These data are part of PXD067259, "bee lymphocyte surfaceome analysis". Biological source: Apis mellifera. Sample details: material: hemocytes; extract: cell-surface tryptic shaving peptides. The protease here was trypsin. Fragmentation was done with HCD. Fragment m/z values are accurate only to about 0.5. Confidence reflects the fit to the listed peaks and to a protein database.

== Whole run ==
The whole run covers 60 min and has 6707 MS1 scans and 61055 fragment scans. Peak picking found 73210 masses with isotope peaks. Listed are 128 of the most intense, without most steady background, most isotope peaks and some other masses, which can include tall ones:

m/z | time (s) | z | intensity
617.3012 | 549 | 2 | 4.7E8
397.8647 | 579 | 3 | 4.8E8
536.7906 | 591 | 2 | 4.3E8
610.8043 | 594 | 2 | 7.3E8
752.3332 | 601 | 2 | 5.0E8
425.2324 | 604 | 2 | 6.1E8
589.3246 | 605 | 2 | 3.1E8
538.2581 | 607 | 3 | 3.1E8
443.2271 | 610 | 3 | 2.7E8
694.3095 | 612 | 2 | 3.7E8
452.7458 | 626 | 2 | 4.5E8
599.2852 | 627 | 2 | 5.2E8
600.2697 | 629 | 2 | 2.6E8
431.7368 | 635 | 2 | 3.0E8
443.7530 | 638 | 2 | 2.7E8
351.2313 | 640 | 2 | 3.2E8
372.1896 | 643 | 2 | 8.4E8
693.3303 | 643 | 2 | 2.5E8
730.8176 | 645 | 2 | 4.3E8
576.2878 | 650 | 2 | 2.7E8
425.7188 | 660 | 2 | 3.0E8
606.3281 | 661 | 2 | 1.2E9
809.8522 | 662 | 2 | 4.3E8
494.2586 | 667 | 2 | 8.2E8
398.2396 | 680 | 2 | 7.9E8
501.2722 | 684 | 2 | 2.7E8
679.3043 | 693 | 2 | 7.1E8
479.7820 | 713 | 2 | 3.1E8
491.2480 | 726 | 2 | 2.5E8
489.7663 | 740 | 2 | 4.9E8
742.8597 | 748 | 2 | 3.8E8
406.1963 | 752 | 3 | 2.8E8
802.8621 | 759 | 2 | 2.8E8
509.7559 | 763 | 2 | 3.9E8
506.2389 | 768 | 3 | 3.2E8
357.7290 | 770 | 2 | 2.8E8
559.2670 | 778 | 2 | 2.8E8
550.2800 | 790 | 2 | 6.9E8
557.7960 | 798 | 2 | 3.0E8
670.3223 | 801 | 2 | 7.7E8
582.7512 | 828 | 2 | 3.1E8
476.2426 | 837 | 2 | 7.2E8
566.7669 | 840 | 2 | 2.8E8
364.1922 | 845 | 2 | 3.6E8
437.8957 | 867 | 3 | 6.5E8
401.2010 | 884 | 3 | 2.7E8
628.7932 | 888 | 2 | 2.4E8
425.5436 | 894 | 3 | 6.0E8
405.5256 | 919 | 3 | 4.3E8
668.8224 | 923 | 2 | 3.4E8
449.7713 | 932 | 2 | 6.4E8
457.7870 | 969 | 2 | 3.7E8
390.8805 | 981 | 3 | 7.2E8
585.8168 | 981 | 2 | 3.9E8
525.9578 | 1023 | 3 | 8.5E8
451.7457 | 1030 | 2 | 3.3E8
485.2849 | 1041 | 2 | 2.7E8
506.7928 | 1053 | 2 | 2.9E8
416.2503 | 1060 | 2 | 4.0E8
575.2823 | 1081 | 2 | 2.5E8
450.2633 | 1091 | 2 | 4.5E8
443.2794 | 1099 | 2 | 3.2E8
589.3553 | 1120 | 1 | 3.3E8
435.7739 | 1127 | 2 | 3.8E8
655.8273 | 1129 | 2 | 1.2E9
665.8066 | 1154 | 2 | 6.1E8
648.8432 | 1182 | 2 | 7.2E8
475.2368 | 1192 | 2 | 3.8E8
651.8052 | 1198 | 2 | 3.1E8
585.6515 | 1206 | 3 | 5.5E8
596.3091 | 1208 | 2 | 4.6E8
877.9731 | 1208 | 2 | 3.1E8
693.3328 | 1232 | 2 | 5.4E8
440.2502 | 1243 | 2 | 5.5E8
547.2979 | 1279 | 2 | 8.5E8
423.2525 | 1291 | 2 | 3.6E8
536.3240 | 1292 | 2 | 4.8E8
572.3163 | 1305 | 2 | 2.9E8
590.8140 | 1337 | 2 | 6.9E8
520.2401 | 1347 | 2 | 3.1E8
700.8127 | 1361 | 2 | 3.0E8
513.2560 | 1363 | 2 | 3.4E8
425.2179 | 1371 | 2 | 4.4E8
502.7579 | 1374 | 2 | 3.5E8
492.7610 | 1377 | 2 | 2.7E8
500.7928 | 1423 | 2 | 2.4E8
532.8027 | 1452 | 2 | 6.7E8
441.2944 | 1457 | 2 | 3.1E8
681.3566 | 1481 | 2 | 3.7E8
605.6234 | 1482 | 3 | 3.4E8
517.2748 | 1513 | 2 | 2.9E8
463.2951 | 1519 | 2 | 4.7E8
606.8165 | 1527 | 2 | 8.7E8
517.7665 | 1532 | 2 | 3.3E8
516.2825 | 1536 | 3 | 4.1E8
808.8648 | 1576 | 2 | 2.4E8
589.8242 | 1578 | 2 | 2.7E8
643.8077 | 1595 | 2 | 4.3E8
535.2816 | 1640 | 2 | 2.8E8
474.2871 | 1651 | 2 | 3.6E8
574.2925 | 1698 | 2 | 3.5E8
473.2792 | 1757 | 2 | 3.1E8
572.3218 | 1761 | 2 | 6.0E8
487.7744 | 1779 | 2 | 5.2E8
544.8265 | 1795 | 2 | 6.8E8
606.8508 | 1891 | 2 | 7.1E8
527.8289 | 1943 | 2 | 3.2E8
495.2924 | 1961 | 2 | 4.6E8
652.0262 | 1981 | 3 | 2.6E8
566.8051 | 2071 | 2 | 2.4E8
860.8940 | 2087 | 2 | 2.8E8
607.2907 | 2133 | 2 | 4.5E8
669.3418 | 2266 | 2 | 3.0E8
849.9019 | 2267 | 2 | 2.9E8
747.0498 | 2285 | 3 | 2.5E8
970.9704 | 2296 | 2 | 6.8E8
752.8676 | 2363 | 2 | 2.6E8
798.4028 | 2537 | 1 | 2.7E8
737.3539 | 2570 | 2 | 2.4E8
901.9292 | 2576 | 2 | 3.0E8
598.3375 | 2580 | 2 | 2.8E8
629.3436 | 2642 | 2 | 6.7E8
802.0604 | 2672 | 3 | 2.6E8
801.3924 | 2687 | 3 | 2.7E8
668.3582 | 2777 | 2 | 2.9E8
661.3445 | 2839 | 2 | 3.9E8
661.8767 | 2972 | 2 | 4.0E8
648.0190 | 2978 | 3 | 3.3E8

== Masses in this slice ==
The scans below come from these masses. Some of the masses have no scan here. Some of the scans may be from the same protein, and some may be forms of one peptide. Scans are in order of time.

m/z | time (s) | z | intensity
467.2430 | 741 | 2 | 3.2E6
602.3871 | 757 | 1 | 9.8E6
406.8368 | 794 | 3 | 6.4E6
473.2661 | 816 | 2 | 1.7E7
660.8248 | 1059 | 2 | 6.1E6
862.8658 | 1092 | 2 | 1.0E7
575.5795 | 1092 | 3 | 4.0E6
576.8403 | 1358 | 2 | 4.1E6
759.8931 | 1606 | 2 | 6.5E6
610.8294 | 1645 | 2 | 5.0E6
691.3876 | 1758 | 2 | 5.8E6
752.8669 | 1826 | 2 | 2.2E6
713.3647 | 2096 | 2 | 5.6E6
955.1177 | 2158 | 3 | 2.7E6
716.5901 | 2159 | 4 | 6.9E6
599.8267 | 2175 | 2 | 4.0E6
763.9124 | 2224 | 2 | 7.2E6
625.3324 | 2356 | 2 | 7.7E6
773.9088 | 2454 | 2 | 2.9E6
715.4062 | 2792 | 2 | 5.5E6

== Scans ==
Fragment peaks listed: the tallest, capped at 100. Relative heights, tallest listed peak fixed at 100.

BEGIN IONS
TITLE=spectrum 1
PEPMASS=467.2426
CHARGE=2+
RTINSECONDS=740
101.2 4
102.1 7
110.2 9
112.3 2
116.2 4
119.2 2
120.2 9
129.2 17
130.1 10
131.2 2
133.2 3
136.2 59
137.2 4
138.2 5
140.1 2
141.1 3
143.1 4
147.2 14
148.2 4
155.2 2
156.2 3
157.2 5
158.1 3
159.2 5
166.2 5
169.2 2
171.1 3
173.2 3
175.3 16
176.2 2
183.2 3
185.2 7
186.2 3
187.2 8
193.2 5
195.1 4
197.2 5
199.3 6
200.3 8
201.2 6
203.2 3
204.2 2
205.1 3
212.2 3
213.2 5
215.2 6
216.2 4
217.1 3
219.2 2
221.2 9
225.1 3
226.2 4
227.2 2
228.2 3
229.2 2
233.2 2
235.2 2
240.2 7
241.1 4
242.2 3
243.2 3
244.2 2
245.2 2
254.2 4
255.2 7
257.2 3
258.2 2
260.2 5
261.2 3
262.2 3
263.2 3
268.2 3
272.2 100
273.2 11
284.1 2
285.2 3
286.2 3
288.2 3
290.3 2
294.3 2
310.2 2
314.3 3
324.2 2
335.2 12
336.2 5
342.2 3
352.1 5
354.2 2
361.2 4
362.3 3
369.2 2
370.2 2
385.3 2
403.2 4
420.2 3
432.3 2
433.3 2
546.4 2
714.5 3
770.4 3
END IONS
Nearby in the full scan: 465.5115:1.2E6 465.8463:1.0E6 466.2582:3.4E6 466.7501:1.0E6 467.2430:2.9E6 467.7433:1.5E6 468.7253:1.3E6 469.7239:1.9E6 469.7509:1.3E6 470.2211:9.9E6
Assignment: YGNIVDPR - more likely than not, 70%
From: Luciferin 4-monooxygenase (LOC726625, A0A7M7MMP7), if the peptide is right
Assigned peaks: y2 (272.2), y1 (175.3), b3 (335.2), b2 (221.2), a2 (193.2), b2-H2O (203.2)

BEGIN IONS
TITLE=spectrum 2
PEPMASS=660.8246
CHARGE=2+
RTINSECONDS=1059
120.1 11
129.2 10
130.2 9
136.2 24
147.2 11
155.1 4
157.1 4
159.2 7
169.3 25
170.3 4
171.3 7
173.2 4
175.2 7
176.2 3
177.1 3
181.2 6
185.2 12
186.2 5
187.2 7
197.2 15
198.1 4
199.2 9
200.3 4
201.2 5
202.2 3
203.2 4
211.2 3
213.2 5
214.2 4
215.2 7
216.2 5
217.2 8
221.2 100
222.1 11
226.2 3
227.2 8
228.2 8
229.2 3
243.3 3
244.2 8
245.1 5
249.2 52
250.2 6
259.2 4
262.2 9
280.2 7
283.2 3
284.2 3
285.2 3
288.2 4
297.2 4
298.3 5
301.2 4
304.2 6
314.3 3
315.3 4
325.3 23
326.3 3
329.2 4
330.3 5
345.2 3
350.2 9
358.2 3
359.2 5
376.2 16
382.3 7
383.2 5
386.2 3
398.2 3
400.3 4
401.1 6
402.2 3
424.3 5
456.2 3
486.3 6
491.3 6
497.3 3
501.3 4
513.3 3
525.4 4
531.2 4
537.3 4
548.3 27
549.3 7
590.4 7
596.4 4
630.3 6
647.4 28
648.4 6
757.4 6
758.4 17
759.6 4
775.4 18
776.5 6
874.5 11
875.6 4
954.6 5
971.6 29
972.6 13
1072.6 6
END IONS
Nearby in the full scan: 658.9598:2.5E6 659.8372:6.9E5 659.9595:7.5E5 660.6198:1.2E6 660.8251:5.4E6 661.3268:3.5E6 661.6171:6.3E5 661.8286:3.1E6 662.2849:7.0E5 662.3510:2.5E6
Assignment: TFTPVQVGDNDK - almost certain, 99%
From: Luciferin 4-monooxygenase (LOC726625, A0A7M7MMP7)
Assigned peaks: a2 (221.2), b2 (249.2), y9 (971.6), y6 (647.4), y5 (548.3), y7 (775.4), y7-NH3 (758.4), y3 (376.2), y9 M+1 (972.6), y8 (874.5), y1 (147.2), F immonium (120.1), y1-H2O (129.2), b3 (350.2), y2 (262.2), y2-H2O (244.2), y5 M+1 (549.3), y10 (1072.6), y6 M+1 (648.4), y7 M+1 (776.5), y6-NH3 (630.3), y7-H2O (757.4), y4 (491.3), y9-NH3 (954.6), y3-NH3 (359.2), y7-NH3 M+1 (759.6), y8 M+1 (875.6), y3-H2O (358.2)

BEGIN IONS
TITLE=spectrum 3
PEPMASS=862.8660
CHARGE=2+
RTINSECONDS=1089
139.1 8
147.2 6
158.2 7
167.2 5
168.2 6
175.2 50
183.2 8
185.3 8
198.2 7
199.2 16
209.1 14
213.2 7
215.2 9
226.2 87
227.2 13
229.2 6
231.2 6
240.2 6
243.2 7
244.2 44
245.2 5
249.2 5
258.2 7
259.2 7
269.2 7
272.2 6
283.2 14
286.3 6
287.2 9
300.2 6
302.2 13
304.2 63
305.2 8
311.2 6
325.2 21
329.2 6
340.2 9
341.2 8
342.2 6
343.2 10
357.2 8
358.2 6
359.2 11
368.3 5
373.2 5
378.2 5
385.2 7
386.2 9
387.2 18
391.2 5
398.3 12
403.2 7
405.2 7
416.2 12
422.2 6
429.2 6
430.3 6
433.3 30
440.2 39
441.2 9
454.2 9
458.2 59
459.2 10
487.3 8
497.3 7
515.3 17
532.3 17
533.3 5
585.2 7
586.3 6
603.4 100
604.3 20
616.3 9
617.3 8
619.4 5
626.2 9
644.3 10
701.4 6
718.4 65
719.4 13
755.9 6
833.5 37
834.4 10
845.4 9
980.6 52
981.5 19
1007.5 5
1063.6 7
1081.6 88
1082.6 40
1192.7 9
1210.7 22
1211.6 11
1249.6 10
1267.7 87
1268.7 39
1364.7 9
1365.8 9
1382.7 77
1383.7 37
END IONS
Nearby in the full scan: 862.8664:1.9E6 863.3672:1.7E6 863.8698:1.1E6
Assignment: [Acetyl]-GDKDGETFDDAVEER - almost certain, 99%
From: Probable histone-binding protein Caf1 isoform X2 (552200, A0A7M7RBI8)
Assigned peaks: y5 (603.4), y9 (1081.6), y11 (1267.7), y12 (1382.7), y6 (718.4), y2 (304.2), b4 (458.2), y8 (980.6), y1 (175.2), y9 M+1 (1082.6), b4-H2O (440.2), y11 M+1 (1268.7), y12 M+1 (1383.7), y7 (833.5), y3 (433.3), y10 (1210.7), b3-H2O (325.2), y5 M+1 (604.3), y8 M+1 (981.5), y4 (532.3), b5 (515.3), y6 M+1 (719.4), y3-NH3 (416.2), y10 M+1 (1211.6), b3 (343.2), b4 M+1 (459.2), b6 (644.3), y7 M+1 (834.4), y11-H2O (1249.6), y2-NH3 (287.2), b2 (215.2), a6 (616.3), y10-H2O (1192.7), y12-H2O (1364.7), y12-H2O M+1 (1365.8), b6-H2O (626.2), a5 (487.3), b5-H2O (497.3), y1-NH3 (158.2), y9-H2O (1063.6), y2-H2O (286.3), a4 (430.3), y6-NH3 (701.4), y13²⁺ (755.9), y4 M+1 (533.3), b9 (1007.5)

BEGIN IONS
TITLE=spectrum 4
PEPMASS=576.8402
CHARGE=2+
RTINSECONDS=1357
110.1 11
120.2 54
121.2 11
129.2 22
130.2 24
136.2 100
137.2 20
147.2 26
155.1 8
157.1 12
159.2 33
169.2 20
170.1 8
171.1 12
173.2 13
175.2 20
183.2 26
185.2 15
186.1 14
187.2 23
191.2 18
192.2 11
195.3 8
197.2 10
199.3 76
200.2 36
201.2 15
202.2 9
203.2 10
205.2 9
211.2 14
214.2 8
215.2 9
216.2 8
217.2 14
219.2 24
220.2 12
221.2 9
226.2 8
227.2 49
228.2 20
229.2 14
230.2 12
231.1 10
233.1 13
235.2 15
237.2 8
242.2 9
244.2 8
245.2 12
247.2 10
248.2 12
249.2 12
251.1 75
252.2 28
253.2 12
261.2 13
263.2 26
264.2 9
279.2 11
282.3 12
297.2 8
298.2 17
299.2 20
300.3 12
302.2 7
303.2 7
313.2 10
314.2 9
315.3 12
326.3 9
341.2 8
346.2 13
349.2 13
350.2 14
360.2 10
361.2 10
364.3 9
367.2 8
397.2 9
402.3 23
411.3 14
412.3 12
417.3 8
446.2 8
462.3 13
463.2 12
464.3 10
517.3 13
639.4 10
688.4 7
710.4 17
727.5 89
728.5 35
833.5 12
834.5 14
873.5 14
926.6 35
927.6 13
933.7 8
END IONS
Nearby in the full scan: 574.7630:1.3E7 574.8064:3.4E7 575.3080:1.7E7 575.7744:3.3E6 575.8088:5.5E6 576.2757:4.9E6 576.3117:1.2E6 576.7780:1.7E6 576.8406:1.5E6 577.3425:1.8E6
Assignment: LIAQPLDVQR - almost certain, 99%
From: rRNA adenine N(6)-methyltransferase (725496, A0A7M7FZD9)
Assigned peaks: y6 (727.5), a2 (199.3), b2 (227.2), y6 M+1 (728.5), y8 (926.6), y3 (402.3), y1 (175.2), b3 (298.2), y6-NH3 (710.4), y8 M+1 (927.6), y4 (517.3), y1-H2O (157.1), b8-NH3 (833.5), y2 (303.2)

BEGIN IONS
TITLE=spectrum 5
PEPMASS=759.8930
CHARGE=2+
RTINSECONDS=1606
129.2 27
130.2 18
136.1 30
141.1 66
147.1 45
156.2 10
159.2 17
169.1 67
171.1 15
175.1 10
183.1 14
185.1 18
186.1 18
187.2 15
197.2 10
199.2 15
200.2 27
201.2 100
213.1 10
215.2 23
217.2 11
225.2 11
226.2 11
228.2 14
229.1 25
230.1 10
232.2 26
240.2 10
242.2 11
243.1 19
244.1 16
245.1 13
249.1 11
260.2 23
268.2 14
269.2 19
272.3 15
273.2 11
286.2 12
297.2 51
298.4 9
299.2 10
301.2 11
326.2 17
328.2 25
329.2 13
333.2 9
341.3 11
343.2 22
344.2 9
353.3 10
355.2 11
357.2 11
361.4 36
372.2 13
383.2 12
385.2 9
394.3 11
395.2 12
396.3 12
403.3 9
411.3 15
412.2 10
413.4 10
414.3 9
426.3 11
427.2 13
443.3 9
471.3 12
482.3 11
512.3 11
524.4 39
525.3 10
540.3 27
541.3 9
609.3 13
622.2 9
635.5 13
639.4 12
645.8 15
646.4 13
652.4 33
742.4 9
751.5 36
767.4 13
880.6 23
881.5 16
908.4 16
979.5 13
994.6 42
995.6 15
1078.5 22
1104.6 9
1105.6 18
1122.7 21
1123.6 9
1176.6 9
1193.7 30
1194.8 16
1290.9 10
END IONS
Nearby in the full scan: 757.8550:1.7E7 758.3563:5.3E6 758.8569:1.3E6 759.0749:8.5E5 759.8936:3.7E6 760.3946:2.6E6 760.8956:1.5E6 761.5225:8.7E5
Assignment: DIPAQNEVQYTLK - almost certain, 99%
From: AP complex subunit beta (LOC726187, A0A7M7KXV0)
Assigned peaks: a2 (201.2), y1 (147.1), y8 (994.6), y4 (524.4), y3 (361.4), y6 (751.5), y5 (652.4), Y immonium (136.1), y10 (1193.7), y1-H2O (129.2), b2 (229.1), y7 (880.6), y2 (260.2), y9 (1122.7), y9-NH3 (1105.6), b3 (326.2), y10 M+1 (1194.8), y7 M+1 (881.5), b6 (639.4), y2-H2O (242.2), b5 (525.3), y9 M+1 (1123.6), y10-NH3 (1176.6), y9-H2O (1104.6)

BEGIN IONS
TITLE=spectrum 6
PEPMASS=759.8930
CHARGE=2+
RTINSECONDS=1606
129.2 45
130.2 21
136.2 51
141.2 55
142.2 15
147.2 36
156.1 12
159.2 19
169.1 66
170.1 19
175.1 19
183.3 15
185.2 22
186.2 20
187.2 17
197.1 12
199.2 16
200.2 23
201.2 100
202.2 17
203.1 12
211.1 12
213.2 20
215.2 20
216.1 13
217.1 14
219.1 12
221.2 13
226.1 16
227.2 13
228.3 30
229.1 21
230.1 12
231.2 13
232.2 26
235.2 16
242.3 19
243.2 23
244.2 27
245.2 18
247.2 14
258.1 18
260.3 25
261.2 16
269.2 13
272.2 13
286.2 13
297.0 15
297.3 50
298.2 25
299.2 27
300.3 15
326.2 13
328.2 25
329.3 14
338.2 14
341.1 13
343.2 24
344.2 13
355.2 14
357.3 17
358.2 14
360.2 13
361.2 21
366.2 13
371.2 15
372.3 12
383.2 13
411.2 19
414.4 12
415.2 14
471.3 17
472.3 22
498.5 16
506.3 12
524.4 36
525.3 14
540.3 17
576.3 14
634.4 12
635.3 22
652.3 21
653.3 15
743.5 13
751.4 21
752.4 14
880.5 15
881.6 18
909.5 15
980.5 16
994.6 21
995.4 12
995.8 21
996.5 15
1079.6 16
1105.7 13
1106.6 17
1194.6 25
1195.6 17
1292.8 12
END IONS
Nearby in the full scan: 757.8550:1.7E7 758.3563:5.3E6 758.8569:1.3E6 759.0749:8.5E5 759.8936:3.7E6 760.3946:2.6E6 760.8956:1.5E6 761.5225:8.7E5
Same precursor as scan 5 and at about the same time. The peaks in common include that scan's b5, y1, y2, y3, y4, y5, y7 and y8.
Assignment: DIPAQNEVQYTLK - almost certain, 99%
From: AP complex subunit beta (LOC726187, A0A7M7KXV0)
Assigned peaks: a2 (201.2), Y immonium (136.2), y1-H2O (129.2), y1 (147.2), y4 (524.4), y2 (260.3), y2-NH3 (243.2), y3 (361.2), y8 (994.6), y5 (652.3), y2-H2O (242.3), y7 (880.5), b5 (525.3), b3 (326.2), b2-H2O (211.1), y5-H2O (634.4)

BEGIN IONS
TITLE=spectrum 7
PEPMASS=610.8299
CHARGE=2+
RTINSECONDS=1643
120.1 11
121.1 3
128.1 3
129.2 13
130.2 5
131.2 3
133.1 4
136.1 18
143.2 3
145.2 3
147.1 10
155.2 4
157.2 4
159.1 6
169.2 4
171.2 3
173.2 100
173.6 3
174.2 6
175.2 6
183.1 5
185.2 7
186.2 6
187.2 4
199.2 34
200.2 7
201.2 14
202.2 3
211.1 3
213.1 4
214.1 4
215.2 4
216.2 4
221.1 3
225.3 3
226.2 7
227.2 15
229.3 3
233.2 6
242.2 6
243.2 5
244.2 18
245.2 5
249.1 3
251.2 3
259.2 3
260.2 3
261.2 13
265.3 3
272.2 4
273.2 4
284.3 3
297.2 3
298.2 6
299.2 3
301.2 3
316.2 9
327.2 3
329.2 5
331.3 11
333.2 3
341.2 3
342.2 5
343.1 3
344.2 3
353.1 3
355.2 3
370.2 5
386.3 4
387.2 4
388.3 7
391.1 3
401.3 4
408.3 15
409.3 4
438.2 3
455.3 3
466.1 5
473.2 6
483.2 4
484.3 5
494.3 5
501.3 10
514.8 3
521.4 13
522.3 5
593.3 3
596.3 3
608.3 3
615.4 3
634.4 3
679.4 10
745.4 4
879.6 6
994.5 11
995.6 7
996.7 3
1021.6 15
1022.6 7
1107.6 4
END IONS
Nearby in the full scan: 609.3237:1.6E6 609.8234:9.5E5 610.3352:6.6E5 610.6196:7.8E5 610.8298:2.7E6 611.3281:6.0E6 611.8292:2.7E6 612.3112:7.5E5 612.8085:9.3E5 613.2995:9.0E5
Assignment: ILDSLANYSPK - almost certain, 99%
From: AP complex subunit beta (LOC726187, A0A7M7KXV0)
Assigned peaks: a2 (199.2), y2 (244.2), Y immonium (136.1), b2 (227.2), y1-H2O (129.2), y9 (994.5), y3 (331.3), y6 (679.4), y1 (147.1), y2-H2O (226.2), y9 M+1 (995.6), y8 (879.6), y4 (494.3), b3 (342.2), y10 (1107.6), a4 (401.3), y5 (608.3)

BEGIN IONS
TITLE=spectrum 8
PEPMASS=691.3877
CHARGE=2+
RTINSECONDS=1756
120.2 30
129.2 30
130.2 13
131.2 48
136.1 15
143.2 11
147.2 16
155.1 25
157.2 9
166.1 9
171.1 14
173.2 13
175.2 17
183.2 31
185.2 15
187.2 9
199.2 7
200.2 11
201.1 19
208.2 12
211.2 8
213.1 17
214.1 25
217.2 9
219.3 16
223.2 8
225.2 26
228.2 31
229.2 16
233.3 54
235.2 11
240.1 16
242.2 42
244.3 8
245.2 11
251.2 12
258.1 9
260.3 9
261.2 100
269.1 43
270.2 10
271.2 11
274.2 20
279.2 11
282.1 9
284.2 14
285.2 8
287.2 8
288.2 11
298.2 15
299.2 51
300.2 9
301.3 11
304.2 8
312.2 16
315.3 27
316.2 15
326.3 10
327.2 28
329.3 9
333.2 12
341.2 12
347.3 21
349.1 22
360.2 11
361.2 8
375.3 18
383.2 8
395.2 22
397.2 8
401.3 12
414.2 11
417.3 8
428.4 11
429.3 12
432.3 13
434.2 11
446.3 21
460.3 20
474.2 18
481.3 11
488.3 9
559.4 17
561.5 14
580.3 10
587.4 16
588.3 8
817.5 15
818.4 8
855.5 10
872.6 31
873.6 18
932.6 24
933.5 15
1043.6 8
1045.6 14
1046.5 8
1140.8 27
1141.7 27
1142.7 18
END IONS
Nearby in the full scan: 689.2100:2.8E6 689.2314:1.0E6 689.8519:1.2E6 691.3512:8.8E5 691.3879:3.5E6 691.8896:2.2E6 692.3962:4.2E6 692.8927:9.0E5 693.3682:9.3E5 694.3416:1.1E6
Assignment: IQPGNPDVTLSLK - highly likely, 90%
From: AP complex subunit beta (LOC726187, A0A7M7KXV0)
Assigned peaks: b2 (242.2), y8 (872.6), y1-H2O (129.2), y11 (1140.8), b2-NH3 (225.2), a2 (214.1), y3 (347.3), y4 (460.3), y8 M+1 (873.6), y1 (147.2), y5 (561.5), y3-H2O (329.3), y2 (260.3), y10 (1043.6)

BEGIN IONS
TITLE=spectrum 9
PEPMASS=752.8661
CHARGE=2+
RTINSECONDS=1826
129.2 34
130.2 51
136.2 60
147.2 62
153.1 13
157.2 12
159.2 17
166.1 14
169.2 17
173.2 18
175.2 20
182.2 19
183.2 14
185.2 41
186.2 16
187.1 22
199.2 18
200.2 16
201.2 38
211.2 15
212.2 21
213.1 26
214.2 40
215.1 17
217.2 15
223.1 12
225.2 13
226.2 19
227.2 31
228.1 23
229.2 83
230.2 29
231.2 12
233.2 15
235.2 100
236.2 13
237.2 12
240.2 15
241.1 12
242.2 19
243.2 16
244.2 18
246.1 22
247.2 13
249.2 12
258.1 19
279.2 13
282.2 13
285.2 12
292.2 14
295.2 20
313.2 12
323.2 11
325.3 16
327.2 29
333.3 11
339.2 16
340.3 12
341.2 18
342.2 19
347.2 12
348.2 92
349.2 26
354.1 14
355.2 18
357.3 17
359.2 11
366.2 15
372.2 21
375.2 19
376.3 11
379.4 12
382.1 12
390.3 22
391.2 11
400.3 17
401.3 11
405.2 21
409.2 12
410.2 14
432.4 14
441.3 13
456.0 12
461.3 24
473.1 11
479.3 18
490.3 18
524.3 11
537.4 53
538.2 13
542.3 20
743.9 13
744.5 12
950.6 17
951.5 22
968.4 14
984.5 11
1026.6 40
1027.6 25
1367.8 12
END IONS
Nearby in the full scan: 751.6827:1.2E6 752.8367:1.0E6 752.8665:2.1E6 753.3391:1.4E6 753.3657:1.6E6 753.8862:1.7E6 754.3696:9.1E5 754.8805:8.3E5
Assignment: HPMLPNYDFGSVK - almost certain, 99%
From: Luciferin 4-monooxygenase (LOC726625, A0A7M7MMP7)
Assigned peaks: b2 (235.2), b3-H2O (348.2), y2-NH3 (229.2), y1 (147.2), Y immonium (136.2), y5 (537.4), y1-NH3 (130.2), y9 (1026.6), y1-H2O (129.2), y9 M+1 (1027.6), b4-H2O (461.3), y2 (246.1), y4 (390.3), y4-H2O (372.2), b4 (479.3), b2-H2O (217.2), b3 (366.2), b8 (968.4), precursor-H2O²⁺ (743.9), y12 (1367.8), y3 (333.3)

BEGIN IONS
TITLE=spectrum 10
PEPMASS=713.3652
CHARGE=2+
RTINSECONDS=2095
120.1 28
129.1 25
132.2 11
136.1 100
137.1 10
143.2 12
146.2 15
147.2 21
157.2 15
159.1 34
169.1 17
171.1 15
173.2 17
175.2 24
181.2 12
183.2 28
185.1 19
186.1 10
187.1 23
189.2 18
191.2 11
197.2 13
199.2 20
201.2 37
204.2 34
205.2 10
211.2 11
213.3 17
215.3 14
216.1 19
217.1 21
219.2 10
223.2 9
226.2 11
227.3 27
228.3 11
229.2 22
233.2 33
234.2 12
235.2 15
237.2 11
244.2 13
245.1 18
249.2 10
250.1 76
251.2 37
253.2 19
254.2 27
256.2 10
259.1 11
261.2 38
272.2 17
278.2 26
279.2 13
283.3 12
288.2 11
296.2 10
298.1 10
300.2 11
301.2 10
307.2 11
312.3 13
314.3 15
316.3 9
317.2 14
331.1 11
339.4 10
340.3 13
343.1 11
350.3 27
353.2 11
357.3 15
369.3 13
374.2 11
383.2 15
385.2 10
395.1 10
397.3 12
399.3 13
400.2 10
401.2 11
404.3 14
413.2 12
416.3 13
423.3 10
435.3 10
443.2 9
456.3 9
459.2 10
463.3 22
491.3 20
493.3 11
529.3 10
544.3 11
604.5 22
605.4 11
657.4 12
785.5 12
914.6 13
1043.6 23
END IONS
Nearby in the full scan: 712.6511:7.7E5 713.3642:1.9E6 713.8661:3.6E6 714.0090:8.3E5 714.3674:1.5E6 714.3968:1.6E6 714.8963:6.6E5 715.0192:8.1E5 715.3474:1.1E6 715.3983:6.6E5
Assignment: NYNTDTLLSSIGK - almost certain, 99%
From: Luciferin 4-monooxygenase (LOC726625, A0A7M7MMP7)
Assigned peaks: Y immonium (136.1), a2 (250.1), b2-NH3 (261.2), y2 (204.2), b2 (278.2), y1-H2O (129.1), y2-NH3 (187.1), y6 (604.5), y1 (147.2), y5 (491.3), y4 (404.3), y3 (317.2), y3-NH3 (300.2), y6 M+1 (605.4), b4 (493.3), b3-H2O (374.2)

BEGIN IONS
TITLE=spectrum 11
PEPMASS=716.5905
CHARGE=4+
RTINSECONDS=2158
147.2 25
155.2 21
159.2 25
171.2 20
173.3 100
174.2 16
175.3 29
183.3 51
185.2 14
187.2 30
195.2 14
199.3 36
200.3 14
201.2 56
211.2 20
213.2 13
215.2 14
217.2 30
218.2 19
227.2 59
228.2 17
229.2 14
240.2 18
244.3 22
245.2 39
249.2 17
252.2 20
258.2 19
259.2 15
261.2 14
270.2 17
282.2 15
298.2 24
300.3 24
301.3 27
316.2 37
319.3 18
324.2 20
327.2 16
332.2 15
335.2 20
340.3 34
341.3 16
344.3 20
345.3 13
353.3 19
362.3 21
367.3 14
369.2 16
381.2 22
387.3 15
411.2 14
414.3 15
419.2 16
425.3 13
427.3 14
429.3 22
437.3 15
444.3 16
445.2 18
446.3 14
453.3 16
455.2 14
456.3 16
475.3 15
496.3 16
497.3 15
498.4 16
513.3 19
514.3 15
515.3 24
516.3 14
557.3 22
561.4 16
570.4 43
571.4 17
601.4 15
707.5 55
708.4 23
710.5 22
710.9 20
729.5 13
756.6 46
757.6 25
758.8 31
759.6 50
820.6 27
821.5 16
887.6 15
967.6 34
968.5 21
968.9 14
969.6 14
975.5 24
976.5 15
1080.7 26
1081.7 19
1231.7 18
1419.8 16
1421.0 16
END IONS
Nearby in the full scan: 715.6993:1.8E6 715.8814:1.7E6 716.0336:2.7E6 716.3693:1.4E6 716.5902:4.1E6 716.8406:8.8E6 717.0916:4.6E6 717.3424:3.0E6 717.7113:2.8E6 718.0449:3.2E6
Assignment: IGEEQSSEDAEDGPPELLFIHGGHTAK - almost certain, 99%
From: Probable histone-binding protein Caf1 isoform X2 (552200, A0A7M7RBI8)
Assigned peaks: y2-NH3 (201.2), y7 (707.5), y6 (570.4), y9 (967.6), y14²⁺ (758.8), y3-H2O (301.3), y8 (820.6), y10 (1080.7), y1 (147.2), b9 (975.5), b3 (300.3), y7 M+1 (708.4), y13²⁺ (710.5), b4 (429.3), b5 (557.3), y9 M+1 (968.5), b2 (171.2), y10 M+1 (1081.7), y2 (218.2), y5 (513.3), y3 (319.3), y6 M+1 (571.4), y13 M+1 (1421.0), y5-NH3 (496.3), y8 M+1 (821.5), y4 (456.3), y13 (1419.8), b3-H2O (282.2), b9 M+1 (976.5), b4-H2O (411.2)

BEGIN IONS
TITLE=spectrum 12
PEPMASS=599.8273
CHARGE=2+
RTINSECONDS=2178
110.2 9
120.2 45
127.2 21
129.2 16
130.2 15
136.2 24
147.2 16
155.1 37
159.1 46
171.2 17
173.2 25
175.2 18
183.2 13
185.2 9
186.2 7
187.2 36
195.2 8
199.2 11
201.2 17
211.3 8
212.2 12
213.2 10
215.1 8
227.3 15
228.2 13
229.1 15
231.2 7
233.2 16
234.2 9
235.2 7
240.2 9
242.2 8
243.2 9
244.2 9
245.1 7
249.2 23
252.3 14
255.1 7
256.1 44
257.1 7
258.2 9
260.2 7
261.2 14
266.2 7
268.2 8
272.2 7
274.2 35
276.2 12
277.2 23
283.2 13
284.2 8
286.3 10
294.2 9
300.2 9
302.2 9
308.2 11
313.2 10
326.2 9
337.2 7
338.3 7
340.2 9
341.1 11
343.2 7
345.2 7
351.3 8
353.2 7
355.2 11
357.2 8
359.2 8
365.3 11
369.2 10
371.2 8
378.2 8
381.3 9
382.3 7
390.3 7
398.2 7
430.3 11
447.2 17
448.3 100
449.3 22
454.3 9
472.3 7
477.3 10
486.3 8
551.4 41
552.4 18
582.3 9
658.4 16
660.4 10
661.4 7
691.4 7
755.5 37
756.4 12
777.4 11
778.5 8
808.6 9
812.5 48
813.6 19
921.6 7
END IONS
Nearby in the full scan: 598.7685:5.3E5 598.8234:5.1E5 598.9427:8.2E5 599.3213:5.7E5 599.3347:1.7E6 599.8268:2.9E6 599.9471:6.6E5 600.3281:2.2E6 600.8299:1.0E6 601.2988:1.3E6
Assignment: DASIGPPLPGFK - almost certain, 99%
From: Luciferin 4-monooxygenase (LOC726625, A0A7M7MMP7)
Assigned peaks: y4 (448.3), y8 (812.5), a2 (159.1), F immonium (120.2), b3-H2O (256.1), y7 (755.5), b2 (187.2), b3 (274.2), y2-NH3 (277.2), y4 M+1 (449.3), y8 M+1 (813.6), y1 (147.2), y6 (658.4), y7 M+1 (756.4), y4-H2O (430.3), b4-H2O (369.2), y2 (294.2), y3 (351.3)

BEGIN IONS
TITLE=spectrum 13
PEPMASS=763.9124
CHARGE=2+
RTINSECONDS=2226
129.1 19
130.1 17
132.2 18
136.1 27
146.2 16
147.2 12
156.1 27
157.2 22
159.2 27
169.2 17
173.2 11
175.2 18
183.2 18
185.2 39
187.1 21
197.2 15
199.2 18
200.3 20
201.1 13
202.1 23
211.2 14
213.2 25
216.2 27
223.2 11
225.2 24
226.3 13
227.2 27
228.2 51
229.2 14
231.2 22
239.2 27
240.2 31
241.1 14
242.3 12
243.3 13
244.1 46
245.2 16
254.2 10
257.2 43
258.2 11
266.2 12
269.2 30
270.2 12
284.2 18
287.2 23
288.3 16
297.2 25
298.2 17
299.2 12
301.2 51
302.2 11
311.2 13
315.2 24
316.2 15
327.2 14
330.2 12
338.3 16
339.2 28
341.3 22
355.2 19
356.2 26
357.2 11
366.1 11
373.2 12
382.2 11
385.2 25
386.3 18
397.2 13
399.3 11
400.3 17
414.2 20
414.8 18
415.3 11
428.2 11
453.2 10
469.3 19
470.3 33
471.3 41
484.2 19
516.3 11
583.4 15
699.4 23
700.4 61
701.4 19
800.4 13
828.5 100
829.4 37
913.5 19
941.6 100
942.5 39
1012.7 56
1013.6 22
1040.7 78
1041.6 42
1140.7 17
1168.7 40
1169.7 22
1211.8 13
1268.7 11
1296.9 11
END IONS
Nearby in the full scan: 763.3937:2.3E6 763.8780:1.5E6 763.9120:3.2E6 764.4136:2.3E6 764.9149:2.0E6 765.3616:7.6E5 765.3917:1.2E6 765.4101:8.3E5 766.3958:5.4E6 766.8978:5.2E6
Assignment: RPTDTQELVQQVL - almost certain, 99%
From: AP complex subunit beta (LOC726187, A0A7M7KXV0)
Assigned peaks: y7 or b7 (828.5), b8 (941.6), b9 (1040.7), b9 M+1 (1041.6), b8²⁺ (471.3), b10 (1168.7), b8 M+1 (942.5), b4 (470.3), y2-H2O (213.2), b6 (699.4), b10 M+1 (1169.7), y2 (231.2), y3-H2O (341.3), a1 (129.1), b3 (355.2), y1 (132.2), b3-NH3 (338.3), a3 (327.2), b4-NH3 (453.2), b2 (254.2)

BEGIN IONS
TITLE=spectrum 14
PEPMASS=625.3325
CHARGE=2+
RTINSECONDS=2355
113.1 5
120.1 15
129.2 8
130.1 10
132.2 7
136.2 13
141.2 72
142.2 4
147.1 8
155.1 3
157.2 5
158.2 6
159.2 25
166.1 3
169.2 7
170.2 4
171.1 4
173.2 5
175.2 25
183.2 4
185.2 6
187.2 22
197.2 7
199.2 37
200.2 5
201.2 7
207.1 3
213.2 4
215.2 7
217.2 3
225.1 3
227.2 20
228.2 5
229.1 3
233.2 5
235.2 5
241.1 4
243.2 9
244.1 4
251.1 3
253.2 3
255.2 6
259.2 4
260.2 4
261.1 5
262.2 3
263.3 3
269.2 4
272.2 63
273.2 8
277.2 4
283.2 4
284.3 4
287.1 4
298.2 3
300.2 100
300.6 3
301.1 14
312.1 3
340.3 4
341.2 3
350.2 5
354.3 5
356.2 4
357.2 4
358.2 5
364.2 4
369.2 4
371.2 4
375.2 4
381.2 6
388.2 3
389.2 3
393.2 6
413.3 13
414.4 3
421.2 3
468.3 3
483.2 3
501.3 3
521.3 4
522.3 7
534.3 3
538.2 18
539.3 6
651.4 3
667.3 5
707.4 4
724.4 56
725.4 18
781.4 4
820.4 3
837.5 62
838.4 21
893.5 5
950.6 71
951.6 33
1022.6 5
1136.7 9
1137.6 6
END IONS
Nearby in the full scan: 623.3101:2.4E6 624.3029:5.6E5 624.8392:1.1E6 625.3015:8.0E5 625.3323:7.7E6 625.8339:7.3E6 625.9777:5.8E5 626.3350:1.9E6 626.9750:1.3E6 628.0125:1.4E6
Assignment: IWIIGEYAER - almost certain, 99%
From: AP complex subunit beta (LOC726187, A0A7M7KXV0)
Assigned peaks: b2 (300.2), y8 (950.6), a2 (272.2), y7 (837.5), y6 (724.4), y8 M+1 (951.6), y1 (175.2), W immonium (159.2), y7 M+1 (838.4), y4 (538.2), y6 M+1 (725.4), b3 (413.3), Y immonium (136.2), y9 (1136.7), y9 M+1 (1137.6), y4 M+1 (539.3), y5 (667.3), y4-NH3 (521.3), y3 (375.2), y7-NH3 (820.4), b3 M+1 (414.4)

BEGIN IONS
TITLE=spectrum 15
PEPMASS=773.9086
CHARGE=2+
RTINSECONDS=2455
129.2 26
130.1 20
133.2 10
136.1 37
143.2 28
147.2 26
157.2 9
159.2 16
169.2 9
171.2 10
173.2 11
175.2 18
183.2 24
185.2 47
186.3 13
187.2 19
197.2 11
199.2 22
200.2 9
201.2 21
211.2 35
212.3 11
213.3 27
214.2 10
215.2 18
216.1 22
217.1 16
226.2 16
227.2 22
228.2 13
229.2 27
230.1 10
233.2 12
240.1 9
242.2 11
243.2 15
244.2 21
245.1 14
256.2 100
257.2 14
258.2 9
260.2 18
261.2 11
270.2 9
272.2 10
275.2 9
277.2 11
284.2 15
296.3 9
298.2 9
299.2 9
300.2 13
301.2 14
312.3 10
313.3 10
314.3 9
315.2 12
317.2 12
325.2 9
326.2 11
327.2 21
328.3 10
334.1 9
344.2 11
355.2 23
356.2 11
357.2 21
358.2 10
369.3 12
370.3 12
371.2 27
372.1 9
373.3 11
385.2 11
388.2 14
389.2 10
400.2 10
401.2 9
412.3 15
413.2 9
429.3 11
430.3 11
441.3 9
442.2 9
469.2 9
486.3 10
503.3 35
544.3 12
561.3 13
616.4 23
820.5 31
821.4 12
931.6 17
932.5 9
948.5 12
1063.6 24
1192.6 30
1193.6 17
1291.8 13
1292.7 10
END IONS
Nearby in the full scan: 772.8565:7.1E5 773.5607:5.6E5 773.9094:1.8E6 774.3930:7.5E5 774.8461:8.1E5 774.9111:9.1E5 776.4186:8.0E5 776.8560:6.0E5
Assignment: AALVEDQGFLDQLK - almost certain, 99%
From: AP complex subunit beta (LOC726187, A0A7M7KXV0)
Assigned peaks: b3 (256.2), y4 (503.3), y7 (820.5), y10 (1192.6), b2 (143.2), y1-H2O (129.2), y1 (147.2), y9 (1063.6), b4 (355.2), y5 (616.4), a4 (327.2), y2 (260.2), y10 M+1 (1193.6), b9 or y8-NH3 (931.6), y2-NH3 (243.2), y3 (388.2), y11 (1291.8), y7 M+1 (821.4), y3-H2O (370.3), y8 (948.5), y2-H2O (242.2), y11 M+1 (1292.7), y4-NH3 (486.3)

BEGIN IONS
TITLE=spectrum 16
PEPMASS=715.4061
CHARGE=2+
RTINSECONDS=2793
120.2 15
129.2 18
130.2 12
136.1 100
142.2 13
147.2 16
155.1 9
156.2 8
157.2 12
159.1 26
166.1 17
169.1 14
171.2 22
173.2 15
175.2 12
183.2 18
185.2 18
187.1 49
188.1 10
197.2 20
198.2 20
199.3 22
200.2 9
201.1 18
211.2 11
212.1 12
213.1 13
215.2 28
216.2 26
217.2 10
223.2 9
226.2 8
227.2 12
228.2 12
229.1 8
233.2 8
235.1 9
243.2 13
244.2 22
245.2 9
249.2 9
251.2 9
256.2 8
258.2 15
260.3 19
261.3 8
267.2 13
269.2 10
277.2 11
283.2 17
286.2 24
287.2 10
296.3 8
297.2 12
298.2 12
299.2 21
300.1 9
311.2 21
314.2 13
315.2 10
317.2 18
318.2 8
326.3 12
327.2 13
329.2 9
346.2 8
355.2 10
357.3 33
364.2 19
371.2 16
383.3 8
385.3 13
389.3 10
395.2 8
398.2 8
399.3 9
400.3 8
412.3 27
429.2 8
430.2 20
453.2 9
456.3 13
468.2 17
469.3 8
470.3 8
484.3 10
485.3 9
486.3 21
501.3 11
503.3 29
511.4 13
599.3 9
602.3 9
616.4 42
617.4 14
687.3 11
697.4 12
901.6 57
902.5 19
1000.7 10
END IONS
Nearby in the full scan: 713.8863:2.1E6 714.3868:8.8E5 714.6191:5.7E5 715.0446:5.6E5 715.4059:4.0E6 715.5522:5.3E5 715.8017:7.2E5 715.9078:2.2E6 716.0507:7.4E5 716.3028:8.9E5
Assignment: LTNTVWVLNELK - almost certain, 99%
From: AP complex subunit beta (LOC726187, A0A7M7KXV0)
Assigned peaks: y7 (901.6), a2 (187.1), y5 (616.4), y4 (503.3), b2 (215.2), b4-H2O (412.3), W immonium (159.1), b3-H2O (311.2), y4-NH3 (486.3), b4 (430.2), b2-H2O (197.2), y7 M+1 (902.5), y2 (260.3), y1-H2O (129.2), y1 (147.2), y5 M+1 (617.4), y2-NH3 (243.2), b5-H2O (511.4), b6-H2O (697.4), a5 (501.3), y3 (389.3), y8 (1000.7), b3 (329.2)

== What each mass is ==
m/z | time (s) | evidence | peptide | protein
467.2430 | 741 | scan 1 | YGNIVDPR (uncertain) | Luciferin 4-monooxygenase (A0A7M7MMP7), if the peptide is right
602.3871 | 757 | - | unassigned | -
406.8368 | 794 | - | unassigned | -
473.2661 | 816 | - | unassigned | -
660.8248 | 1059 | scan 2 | TFTPVQVGDNDK | Luciferin 4-monooxygenase (A0A7M7MMP7)
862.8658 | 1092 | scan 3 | [Acetyl]-GDKDGETFDDAVEER | Probable histone-binding protein Caf1 isoform X2 (A0A7M7RBI8)
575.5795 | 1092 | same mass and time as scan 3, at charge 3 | [Acetyl]-GDKDGETFDDAVEER | Probable histone-binding protein Caf1 isoform X2 (A0A7M7RBI8)
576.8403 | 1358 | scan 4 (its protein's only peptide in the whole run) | LIAQPLDVQR | rRNA adenine N(6)-methyltransferase (A0A7M7FZD9) (rests on one peptide)
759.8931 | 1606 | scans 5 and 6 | DIPAQNEVQYTLK | AP complex subunit beta (A0A7M7KXV0)
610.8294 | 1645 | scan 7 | ILDSLANYSPK | AP complex subunit beta (A0A7M7KXV0)
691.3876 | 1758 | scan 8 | IQPGNPDVTLSLK | AP complex subunit beta (A0A7M7KXV0)
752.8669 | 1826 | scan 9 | HPMLPNYDFGSVK | Luciferin 4-monooxygenase (A0A7M7MMP7)
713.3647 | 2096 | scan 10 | NYNTDTLLSSIGK | Luciferin 4-monooxygenase (A0A7M7MMP7)
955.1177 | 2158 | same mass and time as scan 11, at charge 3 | IGEEQSSEDAEDGPPELLFIHGGHTAK | Probable histone-binding protein Caf1 isoform X2 (A0A7M7RBI8)
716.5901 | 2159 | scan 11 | IGEEQSSEDAEDGPPELLFIHGGHTAK | Probable histone-binding protein Caf1 isoform X2 (A0A7M7RBI8)
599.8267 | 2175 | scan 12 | DASIGPPLPGFK | Luciferin 4-monooxygenase (A0A7M7MMP7)
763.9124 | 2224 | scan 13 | RPTDTQELVQQVL | AP complex subunit beta (A0A7M7KXV0)
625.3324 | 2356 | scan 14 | IWIIGEYAER | AP complex subunit beta (A0A7M7KXV0)
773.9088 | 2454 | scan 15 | AALVEDQGFLDQLK | AP complex subunit beta (A0A7M7KXV0)
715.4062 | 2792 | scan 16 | LTNTVWVLNELK | AP complex subunit beta (A0A7M7KXV0)

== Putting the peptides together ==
- Scans 2, 9, 10 and 12: 4 peptides of Luciferin 4-monooxygenase (LOC726625, A0A7M7MMP7). These scans cover residues 175-186, 262-274, 293-305 and 353-364 of its 537 residues. Scan 1 may belong here too.
- Scans 3 and 11: 2 peptides of Probable histone-binding protein Caf1 isoform X2 (552200, A0A7M7RBI8). These scans cover residues 2-16 and 351-377 of its 427 residues.
- Scans 5, 6, 7, 8, 13, 14, 15 and 16: 7 peptides of AP complex subunit beta (LOC726187, A0A7M7KXV0). These scans cover residues 162-175, 232-242, 459-468, 505-517, 838-850 and 888-912 of its 932 residues.